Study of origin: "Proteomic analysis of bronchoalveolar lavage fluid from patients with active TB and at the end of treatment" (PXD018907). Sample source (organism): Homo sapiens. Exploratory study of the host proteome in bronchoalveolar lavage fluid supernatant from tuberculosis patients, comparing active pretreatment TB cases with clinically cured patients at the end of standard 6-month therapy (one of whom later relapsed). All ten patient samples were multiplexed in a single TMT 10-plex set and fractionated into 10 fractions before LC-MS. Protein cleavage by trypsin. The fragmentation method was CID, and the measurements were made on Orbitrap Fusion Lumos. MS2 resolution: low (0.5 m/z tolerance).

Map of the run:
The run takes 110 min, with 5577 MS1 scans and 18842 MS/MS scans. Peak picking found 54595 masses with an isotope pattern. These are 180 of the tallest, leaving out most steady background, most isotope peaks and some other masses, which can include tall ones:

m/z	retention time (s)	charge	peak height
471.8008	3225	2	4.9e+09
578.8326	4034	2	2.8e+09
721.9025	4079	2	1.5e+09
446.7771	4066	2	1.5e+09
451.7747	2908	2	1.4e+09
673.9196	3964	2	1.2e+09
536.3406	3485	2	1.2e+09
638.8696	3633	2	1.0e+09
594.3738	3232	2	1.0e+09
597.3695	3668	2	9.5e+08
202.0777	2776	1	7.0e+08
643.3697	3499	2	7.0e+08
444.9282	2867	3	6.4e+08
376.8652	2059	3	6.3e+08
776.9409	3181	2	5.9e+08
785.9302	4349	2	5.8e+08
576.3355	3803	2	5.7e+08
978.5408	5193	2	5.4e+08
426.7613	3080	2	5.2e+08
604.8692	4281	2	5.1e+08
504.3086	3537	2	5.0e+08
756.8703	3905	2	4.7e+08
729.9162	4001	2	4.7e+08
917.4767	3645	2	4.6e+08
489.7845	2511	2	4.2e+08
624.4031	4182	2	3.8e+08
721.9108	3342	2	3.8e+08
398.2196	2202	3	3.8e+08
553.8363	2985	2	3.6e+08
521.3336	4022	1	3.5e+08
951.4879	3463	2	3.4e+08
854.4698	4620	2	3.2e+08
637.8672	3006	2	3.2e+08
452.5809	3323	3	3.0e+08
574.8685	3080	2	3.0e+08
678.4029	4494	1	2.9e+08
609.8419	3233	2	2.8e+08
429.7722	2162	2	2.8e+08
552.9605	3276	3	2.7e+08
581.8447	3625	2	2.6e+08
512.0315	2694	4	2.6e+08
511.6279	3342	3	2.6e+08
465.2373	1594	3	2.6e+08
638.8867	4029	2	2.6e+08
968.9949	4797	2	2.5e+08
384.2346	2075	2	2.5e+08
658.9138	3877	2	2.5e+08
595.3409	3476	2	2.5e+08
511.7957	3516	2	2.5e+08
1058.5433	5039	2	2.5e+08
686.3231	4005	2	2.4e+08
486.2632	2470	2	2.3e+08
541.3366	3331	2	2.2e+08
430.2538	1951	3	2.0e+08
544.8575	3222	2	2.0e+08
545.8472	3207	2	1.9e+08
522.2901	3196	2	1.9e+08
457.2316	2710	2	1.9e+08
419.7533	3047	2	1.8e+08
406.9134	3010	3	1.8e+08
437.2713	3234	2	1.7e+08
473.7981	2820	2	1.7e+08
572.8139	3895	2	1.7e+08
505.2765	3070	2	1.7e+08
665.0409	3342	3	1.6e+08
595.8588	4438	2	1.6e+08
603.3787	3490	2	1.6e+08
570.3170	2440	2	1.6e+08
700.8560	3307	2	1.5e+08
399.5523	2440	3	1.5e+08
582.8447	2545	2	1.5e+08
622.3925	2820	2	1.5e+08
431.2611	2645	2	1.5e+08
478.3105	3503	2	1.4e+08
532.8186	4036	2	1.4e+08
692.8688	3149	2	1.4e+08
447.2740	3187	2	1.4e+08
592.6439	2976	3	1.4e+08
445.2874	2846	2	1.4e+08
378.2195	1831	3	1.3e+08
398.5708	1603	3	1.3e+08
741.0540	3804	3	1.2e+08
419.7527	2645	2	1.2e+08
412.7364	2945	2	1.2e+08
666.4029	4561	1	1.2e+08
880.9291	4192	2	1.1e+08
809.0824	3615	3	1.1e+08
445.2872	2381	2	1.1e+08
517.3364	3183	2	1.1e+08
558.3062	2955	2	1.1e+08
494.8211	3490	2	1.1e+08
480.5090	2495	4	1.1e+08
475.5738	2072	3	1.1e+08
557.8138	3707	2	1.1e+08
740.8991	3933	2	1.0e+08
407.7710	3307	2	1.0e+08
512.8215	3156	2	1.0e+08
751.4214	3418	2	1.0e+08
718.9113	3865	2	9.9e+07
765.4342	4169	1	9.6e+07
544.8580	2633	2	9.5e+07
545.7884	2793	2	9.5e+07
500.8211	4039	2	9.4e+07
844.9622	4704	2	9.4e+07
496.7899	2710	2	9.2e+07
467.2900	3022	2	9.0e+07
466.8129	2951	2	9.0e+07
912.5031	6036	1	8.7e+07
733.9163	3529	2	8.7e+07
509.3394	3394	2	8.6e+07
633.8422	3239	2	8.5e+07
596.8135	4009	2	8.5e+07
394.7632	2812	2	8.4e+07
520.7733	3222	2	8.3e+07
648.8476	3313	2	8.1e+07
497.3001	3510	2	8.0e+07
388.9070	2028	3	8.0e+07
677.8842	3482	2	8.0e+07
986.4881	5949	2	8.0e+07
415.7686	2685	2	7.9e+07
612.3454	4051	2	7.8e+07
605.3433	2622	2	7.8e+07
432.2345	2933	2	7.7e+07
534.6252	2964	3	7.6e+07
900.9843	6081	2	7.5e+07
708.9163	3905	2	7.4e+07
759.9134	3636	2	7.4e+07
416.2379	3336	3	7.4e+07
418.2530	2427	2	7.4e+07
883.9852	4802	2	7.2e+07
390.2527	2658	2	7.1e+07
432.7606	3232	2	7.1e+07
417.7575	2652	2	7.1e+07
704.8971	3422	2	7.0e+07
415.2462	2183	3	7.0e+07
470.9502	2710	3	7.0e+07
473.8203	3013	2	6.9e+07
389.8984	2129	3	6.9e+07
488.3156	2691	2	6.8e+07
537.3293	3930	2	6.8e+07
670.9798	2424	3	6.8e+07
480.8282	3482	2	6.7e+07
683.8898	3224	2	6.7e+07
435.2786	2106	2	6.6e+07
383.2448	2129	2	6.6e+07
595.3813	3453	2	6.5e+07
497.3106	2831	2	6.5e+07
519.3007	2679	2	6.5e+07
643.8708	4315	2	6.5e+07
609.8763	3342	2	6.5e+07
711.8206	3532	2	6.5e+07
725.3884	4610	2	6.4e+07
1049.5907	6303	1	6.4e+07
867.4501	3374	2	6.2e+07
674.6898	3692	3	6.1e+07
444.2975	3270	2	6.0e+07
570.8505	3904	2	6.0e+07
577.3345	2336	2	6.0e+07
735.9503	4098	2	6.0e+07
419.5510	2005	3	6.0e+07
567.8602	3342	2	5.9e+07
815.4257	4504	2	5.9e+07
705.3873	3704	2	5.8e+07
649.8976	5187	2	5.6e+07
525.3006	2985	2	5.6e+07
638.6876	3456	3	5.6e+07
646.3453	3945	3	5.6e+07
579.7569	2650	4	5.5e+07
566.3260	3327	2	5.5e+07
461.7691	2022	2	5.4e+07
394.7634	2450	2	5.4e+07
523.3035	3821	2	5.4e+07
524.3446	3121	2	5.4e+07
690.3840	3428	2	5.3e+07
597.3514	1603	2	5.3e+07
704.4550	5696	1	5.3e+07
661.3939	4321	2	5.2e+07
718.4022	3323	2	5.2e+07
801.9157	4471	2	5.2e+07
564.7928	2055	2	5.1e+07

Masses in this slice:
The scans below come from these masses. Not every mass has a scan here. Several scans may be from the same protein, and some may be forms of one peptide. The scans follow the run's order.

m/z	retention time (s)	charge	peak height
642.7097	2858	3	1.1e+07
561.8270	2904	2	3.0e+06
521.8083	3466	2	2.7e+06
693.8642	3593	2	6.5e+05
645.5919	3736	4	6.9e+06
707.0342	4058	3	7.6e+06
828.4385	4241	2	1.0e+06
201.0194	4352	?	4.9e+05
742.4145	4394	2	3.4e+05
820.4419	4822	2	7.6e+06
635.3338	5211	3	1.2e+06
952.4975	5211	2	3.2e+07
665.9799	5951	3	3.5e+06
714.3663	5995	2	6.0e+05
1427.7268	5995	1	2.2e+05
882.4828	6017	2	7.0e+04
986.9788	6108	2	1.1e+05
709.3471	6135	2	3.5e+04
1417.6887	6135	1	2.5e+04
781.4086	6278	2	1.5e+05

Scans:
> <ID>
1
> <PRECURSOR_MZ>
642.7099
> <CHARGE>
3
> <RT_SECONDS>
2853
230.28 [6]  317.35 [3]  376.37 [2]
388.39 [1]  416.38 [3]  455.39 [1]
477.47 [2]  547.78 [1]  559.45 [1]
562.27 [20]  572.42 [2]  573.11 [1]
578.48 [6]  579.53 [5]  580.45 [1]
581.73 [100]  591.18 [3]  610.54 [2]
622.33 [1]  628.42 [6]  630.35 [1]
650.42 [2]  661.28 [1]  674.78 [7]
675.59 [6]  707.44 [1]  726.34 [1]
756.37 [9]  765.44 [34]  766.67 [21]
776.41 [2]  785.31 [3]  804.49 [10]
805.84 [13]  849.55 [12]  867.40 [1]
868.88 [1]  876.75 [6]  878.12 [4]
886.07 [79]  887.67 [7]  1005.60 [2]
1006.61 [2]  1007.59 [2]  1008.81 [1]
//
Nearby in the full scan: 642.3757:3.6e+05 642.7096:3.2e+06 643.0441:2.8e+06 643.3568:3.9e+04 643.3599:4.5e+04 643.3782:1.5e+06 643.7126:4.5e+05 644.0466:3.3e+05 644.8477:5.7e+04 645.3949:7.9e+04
Peptide: (tmt)-SVYADK(tmt)PETTK(tmt)
Match confidence: 0.99
Competing matches: n/a
Labelled peaks: 376.37: y1, 578.48: y3, 804.49: y5, 581.73: y6(2+), 756.37: y9(2+), 805.84: y10(2+), 317.35: b1, 416.38: b2, 765.44: b5, 562.27: b6(2+)

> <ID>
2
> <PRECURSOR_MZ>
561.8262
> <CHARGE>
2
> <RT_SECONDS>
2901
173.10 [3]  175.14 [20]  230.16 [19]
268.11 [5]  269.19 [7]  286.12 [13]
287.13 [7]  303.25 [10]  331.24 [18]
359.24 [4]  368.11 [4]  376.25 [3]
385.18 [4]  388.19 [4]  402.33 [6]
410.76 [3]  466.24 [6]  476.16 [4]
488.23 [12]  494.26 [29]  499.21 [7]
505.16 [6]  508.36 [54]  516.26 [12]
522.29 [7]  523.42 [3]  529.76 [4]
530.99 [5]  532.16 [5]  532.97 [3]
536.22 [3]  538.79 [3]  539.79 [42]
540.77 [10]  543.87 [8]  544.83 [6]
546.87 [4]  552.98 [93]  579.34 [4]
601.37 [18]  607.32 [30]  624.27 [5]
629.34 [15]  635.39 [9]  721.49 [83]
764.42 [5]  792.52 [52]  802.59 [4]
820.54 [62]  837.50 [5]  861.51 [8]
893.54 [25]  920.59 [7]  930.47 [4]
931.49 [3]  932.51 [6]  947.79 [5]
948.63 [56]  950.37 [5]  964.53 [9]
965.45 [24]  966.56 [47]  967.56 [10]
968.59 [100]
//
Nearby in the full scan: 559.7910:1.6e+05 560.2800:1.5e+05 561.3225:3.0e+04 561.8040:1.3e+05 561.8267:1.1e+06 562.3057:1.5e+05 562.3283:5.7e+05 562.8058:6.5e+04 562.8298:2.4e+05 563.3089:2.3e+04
Peptide: (tmt)-TYLNVQR
Match confidence: 0.99
Competing matches: n/a
Labelled peaks: 175.14: y1, 402.33: y3, 516.26: y4, 629.34: y5, 792.52: y6, 331.24: b1, 494.26: b2, 607.32: b3, 721.49: b4, 820.54: b5, 948.63: b6, 286.12: y2-17, 385.18: y3-17, 499.21: y4-17, 476.16: b2-18, 802.59: b5-18, 930.47: b6-18, 466.24: a2, 579.34: a3, 920.59: a6, 303.25: y2 or a1, 552.98: parent-18(2+)

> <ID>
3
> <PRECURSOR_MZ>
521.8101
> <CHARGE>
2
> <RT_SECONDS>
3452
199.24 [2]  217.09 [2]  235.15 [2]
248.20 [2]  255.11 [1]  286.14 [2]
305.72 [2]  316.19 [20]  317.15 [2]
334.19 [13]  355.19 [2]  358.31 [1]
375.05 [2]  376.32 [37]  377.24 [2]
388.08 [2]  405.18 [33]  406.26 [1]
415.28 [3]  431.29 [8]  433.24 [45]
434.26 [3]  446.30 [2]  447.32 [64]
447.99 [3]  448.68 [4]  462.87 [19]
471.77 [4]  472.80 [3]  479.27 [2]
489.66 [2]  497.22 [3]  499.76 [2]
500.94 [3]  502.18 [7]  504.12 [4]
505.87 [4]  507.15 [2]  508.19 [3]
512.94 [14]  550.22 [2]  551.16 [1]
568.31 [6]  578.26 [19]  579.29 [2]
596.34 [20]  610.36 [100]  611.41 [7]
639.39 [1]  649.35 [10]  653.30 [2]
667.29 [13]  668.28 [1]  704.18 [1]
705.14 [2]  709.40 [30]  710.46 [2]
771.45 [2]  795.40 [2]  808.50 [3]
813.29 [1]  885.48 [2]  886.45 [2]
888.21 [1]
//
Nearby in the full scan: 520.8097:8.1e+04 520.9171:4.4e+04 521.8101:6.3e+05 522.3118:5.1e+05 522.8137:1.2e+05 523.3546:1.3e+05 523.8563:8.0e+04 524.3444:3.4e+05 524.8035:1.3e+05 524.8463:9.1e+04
Peptide: FSVVYAK(tmt)
Match confidence: 0.99
Competing matches: n/a
Labelled peaks: 376.32: y1, 447.32: y2, 610.36: y3, 709.40: y4, 808.50: y5, 405.18: y5(2+), 235.15: b2, 334.19: b3, 433.24: b4, 596.34: b5, 667.29: b6, 217.09: b2-18, 316.19: b3-18, 415.28: b4-18, 578.26: b5-18, 649.35: b6-18, 568.31: a5, 512.94: parent-18(2+), 377.24: y1 isotope, 434.26: b4 isotope, 579.29: b5-18 isotope, 611.41: y3 isotope, 668.28: b6 isotope, 710.46: y4 isotope

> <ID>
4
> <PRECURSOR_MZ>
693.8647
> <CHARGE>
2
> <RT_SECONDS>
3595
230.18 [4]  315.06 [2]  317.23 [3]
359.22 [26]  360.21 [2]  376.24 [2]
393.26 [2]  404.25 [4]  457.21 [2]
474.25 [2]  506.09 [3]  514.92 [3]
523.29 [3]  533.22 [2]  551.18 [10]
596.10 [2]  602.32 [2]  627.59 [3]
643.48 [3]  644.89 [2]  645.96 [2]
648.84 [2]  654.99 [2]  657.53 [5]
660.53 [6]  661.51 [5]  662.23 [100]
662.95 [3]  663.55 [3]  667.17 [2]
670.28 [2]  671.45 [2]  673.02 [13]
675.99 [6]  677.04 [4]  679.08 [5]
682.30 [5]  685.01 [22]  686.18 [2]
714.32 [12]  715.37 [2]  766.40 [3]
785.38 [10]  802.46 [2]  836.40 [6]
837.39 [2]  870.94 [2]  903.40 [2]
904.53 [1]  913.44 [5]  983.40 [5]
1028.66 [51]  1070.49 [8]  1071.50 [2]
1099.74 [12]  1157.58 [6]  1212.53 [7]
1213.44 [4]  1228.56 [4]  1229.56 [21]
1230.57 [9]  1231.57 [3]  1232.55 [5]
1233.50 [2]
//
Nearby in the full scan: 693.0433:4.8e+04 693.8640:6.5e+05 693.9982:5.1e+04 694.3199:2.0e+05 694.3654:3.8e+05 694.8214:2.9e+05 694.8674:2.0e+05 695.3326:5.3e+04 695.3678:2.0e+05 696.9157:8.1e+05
Peptide: (tmt)-SSFYAQDALR
Match confidence: 0.99
Competing matches: n/a
Labelled peaks: 359.22: y3, 474.25: y4, 836.40: y7, 983.40: y8, 1070.49: y9, 317.23: b1, 404.25: b2, 551.18: b3, 714.32: b4, 785.38: b5, 913.44: b6, 1028.66: b7, 1212.53: b9, 457.21: y4-17, 533.22: b3-18, 376.24: a2, 523.29: a3, 685.01: parent-18(2+), 360.21: y3 isotope, 715.37: b4 isotope, 837.39: y7 isotope, 1213.44: b9 isotope

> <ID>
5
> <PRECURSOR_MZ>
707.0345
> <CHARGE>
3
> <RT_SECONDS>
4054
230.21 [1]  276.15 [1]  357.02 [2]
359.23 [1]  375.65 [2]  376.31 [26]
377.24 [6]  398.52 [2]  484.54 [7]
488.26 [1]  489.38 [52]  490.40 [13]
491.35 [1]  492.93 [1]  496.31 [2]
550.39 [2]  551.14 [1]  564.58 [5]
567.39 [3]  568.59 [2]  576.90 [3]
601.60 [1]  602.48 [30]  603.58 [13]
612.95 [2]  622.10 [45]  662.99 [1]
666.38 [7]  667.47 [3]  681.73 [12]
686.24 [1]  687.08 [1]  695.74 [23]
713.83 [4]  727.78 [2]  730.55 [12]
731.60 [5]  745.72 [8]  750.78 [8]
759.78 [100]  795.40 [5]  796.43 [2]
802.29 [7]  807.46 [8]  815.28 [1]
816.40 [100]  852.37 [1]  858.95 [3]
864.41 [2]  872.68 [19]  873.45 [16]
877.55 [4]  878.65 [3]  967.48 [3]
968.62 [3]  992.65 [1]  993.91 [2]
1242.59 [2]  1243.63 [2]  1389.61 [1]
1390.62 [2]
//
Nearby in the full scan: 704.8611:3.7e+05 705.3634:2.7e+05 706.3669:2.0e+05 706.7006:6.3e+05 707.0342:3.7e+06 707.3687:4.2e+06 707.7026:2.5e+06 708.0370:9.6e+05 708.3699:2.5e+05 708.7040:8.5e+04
Peptide: (tmt)-EHAVEGDC(cam)DFQLLK(tmt)
Match confidence: 0.99
Competing matches: n/a
Labelled peaks: 376.31: y1, 489.38: y2, 602.48: y3, 730.55: y4, 877.55: y5, 992.65: y6, 576.90: y7(2+), 496.31: b2, 567.39: b3, 666.38: b4, 795.40: b5, 398.52: b5(2+), 967.48: b7, 484.54: b7(2+), 622.10: b9(2+), 1389.61: b10, 695.74: b10(2+), 759.78: b11(2+), 612.95: b9-18(2+), 872.68: b13(2+) or y13-17(2+), 377.24: y1 isotope, 490.40: y2 isotope, 603.58: y3 isotope, 667.47: b4 isotope, 731.60: y4 isotope, 796.43: b5 isotope

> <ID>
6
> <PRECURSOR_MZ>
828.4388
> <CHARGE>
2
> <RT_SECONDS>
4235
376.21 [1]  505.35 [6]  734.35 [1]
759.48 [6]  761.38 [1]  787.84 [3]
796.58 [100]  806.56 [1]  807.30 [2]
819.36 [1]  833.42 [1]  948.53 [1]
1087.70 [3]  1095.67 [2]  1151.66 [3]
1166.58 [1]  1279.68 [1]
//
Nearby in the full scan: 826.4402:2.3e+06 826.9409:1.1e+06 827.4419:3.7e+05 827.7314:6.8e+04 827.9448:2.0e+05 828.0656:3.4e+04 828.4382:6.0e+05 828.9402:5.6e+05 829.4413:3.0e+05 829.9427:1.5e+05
Peptide: (tmt)-M(ox)LAFDVNDEK(tmt)
Match confidence: 0.90
Competing matches: n/a
Labelled peaks: 376.21: y1, 505.35: y2, 734.35: y4, 1151.66: b8

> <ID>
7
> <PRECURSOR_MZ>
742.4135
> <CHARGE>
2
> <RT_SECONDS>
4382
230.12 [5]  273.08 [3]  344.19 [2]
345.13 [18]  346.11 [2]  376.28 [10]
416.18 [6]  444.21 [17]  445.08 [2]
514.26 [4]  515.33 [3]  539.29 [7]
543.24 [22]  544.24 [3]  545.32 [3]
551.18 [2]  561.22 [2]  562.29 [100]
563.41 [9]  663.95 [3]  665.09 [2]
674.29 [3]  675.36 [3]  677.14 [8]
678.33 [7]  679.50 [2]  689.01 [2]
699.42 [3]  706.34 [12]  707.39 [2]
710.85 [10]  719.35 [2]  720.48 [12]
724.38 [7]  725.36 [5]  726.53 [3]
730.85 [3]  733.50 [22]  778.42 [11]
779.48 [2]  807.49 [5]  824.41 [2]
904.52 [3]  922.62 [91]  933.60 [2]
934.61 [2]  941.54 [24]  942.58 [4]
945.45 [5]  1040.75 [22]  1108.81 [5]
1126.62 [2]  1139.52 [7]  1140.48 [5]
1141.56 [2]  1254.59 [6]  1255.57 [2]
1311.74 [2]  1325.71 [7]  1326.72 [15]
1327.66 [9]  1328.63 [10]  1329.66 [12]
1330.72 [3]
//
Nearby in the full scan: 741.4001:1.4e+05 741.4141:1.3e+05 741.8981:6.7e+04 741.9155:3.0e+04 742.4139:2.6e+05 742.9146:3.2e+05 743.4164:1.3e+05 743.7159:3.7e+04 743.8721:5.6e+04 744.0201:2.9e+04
Peptide: (tmt)-DVVYTDWK(tmt)
Match confidence: 0.99
Competing matches: n/a
Labelled peaks: 376.28: y1, 562.29: y2, 677.14: y3, 778.42: y4, 941.54: y5, 1040.75: y6, 1139.52: y7, 345.13: b1, 444.21: b2, 543.24: b3, 706.34: b4, 807.49: b5, 922.62: b6, 904.52: b6-18, 416.18: a2, 733.50: parent-18(2+), 445.08: b2 isotope, 563.41: y2 isotope, 707.39: b4 isotope, 942.58: y5 isotope, 1140.48: y7 isotope

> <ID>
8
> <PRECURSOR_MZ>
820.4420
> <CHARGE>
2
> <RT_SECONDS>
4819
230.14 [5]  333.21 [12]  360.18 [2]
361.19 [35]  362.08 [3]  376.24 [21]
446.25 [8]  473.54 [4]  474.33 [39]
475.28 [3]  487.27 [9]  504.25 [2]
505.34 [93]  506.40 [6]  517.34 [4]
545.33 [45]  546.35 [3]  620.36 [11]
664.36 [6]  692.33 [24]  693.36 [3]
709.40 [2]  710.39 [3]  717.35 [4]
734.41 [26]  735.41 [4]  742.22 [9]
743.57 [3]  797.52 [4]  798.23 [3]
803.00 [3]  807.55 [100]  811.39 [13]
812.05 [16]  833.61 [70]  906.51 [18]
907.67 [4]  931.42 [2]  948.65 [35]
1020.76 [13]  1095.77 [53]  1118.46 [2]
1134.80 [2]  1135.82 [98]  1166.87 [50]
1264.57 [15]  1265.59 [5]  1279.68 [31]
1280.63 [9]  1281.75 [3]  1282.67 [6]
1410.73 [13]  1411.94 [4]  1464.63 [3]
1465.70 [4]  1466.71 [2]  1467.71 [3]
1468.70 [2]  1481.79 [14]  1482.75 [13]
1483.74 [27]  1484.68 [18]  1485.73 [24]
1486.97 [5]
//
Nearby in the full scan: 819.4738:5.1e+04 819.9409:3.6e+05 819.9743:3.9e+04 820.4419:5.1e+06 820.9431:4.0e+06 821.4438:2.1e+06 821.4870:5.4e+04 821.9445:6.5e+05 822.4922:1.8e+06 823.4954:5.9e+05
Compared with scan 6, the neutral mass is about 15.99 Da lighter. The peaks in common include scan 6's y1, y2 and y4. Moved by the same mass: scan 6's b8 to 1135.82.
Peptide: (tmt)-MLAFDVNDEK(tmt)
Match confidence: 0.99
Competing matches: n/a
Labelled peaks: 376.24: y1, 505.34: y2, 620.36: y3, 734.41: y4, 833.61: y5, 948.65: y6, 1095.77: y7, 1166.87: y8, 1279.68: y9, 361.19: b1, 474.33: b2, 545.33: b3, 692.33: b4, 807.55: b5, 906.51: b6, 1020.76: b7, 1135.82: b8, 1264.57: b9, 487.27: y2-18, 717.35: y4-17, 931.42: y6-17, 1118.46: b8-17, 333.21: a1, 446.25: a2, 517.34: a3, 664.36: a4, 811.39: parent-18(2+), 362.08: b1 isotope, 475.28: b2 isotope, 506.40: y2 isotope, 546.35: b3 isotope, 693.36: b4 isotope, 735.41: y4 isotope, 907.67: b6 isotope, 1265.59: b9 isotope, 1280.63: y9 isotope

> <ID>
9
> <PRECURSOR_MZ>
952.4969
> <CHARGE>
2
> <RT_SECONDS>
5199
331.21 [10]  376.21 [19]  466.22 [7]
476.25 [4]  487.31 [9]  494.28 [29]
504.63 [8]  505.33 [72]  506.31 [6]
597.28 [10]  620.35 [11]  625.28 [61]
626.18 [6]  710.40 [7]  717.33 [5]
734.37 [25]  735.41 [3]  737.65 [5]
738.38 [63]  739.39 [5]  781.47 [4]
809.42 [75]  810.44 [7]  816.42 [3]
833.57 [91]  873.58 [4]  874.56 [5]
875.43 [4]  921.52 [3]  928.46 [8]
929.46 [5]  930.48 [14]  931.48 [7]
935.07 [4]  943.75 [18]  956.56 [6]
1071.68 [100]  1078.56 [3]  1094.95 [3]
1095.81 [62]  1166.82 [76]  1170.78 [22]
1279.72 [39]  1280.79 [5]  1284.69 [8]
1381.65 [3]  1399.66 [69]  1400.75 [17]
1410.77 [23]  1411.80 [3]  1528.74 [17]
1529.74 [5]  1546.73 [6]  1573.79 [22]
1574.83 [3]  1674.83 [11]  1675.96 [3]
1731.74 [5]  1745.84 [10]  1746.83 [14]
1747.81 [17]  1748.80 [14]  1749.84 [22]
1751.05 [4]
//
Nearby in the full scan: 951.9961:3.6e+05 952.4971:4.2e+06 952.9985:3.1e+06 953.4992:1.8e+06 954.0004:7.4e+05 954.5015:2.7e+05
Relative to scan 8, this peptide measures about 264.11 Da heavier. The peaks in common include scan 8's y1, y2, y3, y4, y5, y7, y8 and y9. Moved by the same mass: scan 8's b1 to 625.28 (b3 here), b2 to 738.38 (b4 here), b3 to 809.42 (b5 here), b4 to 956.56 (b6 here), b5 to 1071.68 (b7 here).
Peptide: (tmt)-TYMLAFDVNDEK(tmt)
Match confidence: 0.99
Competing matches: n/a
Labelled peaks: 376.21: y1, 505.33: y2, 620.35: y3, 734.37: y4, 833.57: y5, 1095.81: y7, 1166.82: y8, 1279.72: y9, 1410.77: y10, 1573.79: y11, 331.21: b1, 494.28: b2, 625.28: b3, 738.38: b4, 809.42: b5, 956.56: b6, 1071.68: b7, 1170.78: b8, 1284.69: b9, 1399.66: b10, 1528.74: b11, 487.31: y2-18, 717.33: y4-17, 816.42: y5-17, 930.48: y6-18, 1078.56: y7-17, 476.25: b2-18, 1381.65: b10-18, 597.28: a3, 710.40: a4, 781.47: a5, 928.46: a6, 943.75: parent-18(2+), 506.31: y2 isotope, 626.18: b3 isotope, 735.41: y4 isotope, 739.39: b4 isotope, 810.44: b5 isotope, 1280.79: y9 isotope, 1400.75: b10 isotope, 1411.80: y10 isotope, 1529.74: b11 isotope, 1574.83: y11 isotope

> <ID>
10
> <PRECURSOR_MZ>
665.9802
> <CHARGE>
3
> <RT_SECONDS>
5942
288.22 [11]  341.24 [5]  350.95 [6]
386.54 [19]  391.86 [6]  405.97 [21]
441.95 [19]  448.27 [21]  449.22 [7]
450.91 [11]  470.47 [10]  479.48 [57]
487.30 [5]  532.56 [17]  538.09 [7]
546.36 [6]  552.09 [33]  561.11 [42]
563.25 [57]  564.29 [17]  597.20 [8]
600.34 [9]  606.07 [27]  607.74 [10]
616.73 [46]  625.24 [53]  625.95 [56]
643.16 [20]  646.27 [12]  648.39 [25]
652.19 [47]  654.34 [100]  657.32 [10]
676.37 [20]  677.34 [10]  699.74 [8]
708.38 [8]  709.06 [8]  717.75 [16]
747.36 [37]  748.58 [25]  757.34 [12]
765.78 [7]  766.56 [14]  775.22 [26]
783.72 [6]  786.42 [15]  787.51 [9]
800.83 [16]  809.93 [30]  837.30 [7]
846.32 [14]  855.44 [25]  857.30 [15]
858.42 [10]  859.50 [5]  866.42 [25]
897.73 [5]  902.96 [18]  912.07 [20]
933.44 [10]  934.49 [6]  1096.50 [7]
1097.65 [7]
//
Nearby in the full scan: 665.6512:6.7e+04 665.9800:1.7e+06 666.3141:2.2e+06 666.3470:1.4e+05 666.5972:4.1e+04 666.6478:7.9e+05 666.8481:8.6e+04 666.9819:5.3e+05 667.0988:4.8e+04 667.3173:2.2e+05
Peptide: (tmt)-EQLGEFYEALDC(cam)LR, carrying an aluminium ion in place of three protons (+23.958 Da) at an undetermined site
Match confidence: 0.90
Competing matches: n/a
Labelled peaks: 288.22: y2, 448.27: y3, 563.25: y4, 676.37: y5, 747.36: y6, 450.91: y7(2+), 532.56: y8(2+), 606.07: y9(2+), 487.30: b2, 600.34: b3, 657.32: b4, 786.42: b5, 933.44: b6, 1096.50: b7, 625.24: b8(2+), 717.75: b10(2+), 775.22: b11(2+), 546.36: y4-17, 708.38: b10-18(2+), 765.78: b11-18(2+), 449.22: y3 isotope, 564.29: y4 isotope, 677.34: y5 isotope, 787.51: b5 isotope, 934.49: b6 isotope

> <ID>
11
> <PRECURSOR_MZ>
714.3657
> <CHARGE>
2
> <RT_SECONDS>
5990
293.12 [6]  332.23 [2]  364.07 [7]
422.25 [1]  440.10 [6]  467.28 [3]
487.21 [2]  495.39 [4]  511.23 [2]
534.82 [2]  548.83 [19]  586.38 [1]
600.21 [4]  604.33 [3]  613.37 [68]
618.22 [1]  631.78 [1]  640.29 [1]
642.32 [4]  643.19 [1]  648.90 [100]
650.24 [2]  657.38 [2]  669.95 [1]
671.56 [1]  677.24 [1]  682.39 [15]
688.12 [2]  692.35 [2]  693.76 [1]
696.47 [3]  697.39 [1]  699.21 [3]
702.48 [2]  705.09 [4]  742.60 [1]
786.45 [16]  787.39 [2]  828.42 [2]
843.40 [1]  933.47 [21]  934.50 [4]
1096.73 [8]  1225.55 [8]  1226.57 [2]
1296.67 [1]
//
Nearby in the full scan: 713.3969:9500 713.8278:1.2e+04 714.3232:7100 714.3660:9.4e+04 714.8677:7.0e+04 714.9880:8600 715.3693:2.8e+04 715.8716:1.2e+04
Relative to scan 10, this peptide measures about 568.20 Da lighter. Shared peaks include that scan's b3, b5, b6 and b7.
Peptide: (tmt)-EQLGEFYEAL
Match confidence: 0.99
Competing matches: n/a
Labelled peaks: 332.23: y3, 495.39: y4, 642.32: y5, 600.21: b3, 786.45: b5, 933.47: b6, 1096.73: b7, 1225.55: b8, 1296.67: b9, 643.19: y5 isotope, 787.39: b5 isotope, 934.50: b6 isotope, 1226.57: b8 isotope

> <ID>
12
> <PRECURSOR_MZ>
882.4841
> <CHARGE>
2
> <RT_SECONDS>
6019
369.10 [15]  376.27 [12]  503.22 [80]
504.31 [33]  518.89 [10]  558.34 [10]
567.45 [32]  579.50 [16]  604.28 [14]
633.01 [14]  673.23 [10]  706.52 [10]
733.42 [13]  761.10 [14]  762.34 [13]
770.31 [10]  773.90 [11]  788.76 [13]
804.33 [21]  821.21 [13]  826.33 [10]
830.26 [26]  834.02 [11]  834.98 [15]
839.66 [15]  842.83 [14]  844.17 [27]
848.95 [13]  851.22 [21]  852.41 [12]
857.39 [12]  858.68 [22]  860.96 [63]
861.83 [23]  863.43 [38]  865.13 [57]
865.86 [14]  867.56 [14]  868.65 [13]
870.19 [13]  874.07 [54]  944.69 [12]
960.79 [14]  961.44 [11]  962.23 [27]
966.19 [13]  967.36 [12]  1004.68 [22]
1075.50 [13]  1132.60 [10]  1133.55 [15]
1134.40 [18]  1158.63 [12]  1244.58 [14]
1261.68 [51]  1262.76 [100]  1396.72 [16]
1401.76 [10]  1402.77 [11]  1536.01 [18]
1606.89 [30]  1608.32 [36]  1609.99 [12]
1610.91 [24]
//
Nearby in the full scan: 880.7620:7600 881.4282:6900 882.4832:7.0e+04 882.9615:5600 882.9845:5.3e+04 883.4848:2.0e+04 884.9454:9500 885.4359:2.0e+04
Peptide: (tmt)-GTDEESILTLLTSR
Match confidence: 0.45
Competing matches: n/a
Labelled peaks: 1132.60: y10, 1261.68: y11, 503.22: b3, 961.44: b7, 1401.76: b11, 1244.58: y11-17, 830.26: b6-18, 604.28: a4, 733.42: a5, 504.31: b3 isotope

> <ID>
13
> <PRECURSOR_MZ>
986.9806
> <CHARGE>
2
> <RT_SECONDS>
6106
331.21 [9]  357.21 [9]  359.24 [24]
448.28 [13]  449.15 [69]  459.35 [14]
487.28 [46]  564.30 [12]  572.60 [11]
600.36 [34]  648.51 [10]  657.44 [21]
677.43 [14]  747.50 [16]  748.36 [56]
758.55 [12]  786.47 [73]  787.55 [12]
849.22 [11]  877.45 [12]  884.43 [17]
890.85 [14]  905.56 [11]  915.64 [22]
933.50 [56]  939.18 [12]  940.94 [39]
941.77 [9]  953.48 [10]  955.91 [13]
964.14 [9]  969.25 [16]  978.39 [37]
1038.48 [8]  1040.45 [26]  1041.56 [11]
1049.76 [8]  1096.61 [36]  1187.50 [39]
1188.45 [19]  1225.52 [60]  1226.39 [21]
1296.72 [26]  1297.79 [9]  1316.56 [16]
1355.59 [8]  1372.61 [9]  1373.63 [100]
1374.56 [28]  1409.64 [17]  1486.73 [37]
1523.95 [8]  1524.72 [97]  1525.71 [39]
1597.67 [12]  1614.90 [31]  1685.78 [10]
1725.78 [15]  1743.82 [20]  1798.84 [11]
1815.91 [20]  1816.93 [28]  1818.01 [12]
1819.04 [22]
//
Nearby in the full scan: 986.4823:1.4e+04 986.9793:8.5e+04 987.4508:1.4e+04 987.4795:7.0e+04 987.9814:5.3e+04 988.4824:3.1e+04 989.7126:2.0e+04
Peptide: unknown

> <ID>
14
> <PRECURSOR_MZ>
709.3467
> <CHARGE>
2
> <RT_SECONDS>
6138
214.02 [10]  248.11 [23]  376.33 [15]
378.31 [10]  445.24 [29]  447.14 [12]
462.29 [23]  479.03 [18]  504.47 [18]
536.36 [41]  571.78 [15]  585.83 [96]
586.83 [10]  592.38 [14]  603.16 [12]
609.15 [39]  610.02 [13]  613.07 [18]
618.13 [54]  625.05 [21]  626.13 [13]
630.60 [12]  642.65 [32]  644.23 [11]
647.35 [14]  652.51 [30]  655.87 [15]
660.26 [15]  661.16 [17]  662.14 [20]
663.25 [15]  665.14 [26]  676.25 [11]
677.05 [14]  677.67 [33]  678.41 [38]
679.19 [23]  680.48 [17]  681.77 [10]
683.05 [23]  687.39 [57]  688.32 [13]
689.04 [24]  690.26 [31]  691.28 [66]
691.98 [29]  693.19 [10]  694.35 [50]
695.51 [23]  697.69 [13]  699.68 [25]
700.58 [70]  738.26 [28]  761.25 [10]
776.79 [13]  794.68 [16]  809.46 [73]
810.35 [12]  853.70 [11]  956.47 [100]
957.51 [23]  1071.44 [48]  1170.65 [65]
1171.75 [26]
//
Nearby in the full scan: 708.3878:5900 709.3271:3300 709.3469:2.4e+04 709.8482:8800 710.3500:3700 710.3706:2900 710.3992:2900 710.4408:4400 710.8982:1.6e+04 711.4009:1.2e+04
Against scan 9, this peptide measures about 486.30 Da lighter. Recurring here: that scan's b3, b4, b5, b6, b7 and b8. Moved by the same mass: scan 9's y4 to 248.11 (y2 here), y7 to 609.15 (y5 here), y8 to 680.48 (y6 here).
Peptide: (tmt)-TYMLAFDVND
Match confidence: 0.99
Competing matches: n/a
Labelled peaks: 248.11: y2, 462.29: y4, 609.15: y5, 680.48: y6, 625.05: b3, 738.26: b4, 809.46: b5, 956.47: b6, 1071.44: b7, 1170.65: b8, 700.58: parent-18(2+), 610.02: y5 isotope, 810.35: b5 isotope, 957.51: b6 isotope, 1171.75: b8 isotope

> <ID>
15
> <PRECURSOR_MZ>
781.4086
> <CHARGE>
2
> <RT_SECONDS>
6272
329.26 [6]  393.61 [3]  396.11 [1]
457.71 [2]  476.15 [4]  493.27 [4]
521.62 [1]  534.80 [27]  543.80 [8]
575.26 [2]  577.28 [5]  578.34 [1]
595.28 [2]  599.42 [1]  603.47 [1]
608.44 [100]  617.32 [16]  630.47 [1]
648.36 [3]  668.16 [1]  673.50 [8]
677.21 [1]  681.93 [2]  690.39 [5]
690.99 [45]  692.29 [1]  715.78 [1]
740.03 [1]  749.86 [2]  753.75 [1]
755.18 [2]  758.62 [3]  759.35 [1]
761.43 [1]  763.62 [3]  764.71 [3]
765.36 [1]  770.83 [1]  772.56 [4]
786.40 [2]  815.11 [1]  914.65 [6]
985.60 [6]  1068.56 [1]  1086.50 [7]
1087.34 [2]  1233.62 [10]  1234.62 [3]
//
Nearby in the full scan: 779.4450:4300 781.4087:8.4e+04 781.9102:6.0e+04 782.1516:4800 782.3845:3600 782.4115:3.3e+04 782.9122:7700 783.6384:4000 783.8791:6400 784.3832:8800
Peptide: (tmt)-SVQEIQATFFY
Match confidence: 0.99
Competing matches: n/a
Labelled peaks: 329.26: y2, 476.15: y3, 577.28: y4, 648.36: y5, 673.50: b4, 914.65: b6, 985.60: b7, 1086.50: b8, 1233.62: b9, 772.56: parent-18(2+), 578.34: y4 isotope, 1087.34: b8 isotope, 1234.62: b9 isotope

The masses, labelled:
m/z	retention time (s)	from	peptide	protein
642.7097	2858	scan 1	(tmt)-SVYADK(tmt)PETTK(tmt)	ORM1
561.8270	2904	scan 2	(tmt)-TYLNVQR	ORM1
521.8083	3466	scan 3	FSVVYAK(tmt)	AHSG
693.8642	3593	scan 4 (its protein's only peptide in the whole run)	(tmt)-SSFYAQDALR	ALOX15 (rests on one peptide)
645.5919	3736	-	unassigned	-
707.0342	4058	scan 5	(tmt)-EHAVEGDC(cam)DFQLLK(tmt)	AHSG
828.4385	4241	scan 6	(tmt)-M(ox)LAFDVNDEK(tmt)	ORM1
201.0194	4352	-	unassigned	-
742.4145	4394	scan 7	(tmt)-DVVYTDWK(tmt)	ORM1
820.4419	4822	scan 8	(tmt)-MLAFDVNDEK(tmt)	ORM1
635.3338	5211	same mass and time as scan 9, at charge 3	(tmt)-TYMLAFDVNDEK(tmt)	ORM1
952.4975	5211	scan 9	(tmt)-TYMLAFDVNDEK(tmt)	ORM1
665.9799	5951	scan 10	(tmt)-EQLGEFYEALDC(cam)LR, carrying an aluminium ion in place of three protons (+23.958 Da) at an undetermined site	ORM1
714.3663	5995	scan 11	(tmt)-EQLGEFYEAL	ORM1 (or a close relative)
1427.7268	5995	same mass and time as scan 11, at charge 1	(tmt)-EQLGEFYEAL	ORM1 (or a close relative)
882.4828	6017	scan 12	(tmt)-GTDEESILTLLTSR (only a guess)	ANXA5, if the peptide is right
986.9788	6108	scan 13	unassigned	-
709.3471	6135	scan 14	(tmt)-TYMLAFDVND	ORM1
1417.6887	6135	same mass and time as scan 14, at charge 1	(tmt)-TYMLAFDVND	ORM1
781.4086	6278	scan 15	(tmt)-SVQEIQATFFY	ORM1 (or a close relative)

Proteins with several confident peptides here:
- Scans 1, 2, 6, 7, 8, 9, 10, 11, 14 and 15: 9 peptides of Alpha-1-acid glycoprotein 1 (ORM1, P02763). These scans cover residues 58-68, 95-101, 127-138, 143-167 and 172-179 of its 201 residues. 2 of the peptides could also come from a close relative.
- Scans 3 and 5: 2 peptides of Alpha-2-HS-glycoprotein (AHSG, P02765). These scans cover residues 107-120 and 125-131 of its 367 residues.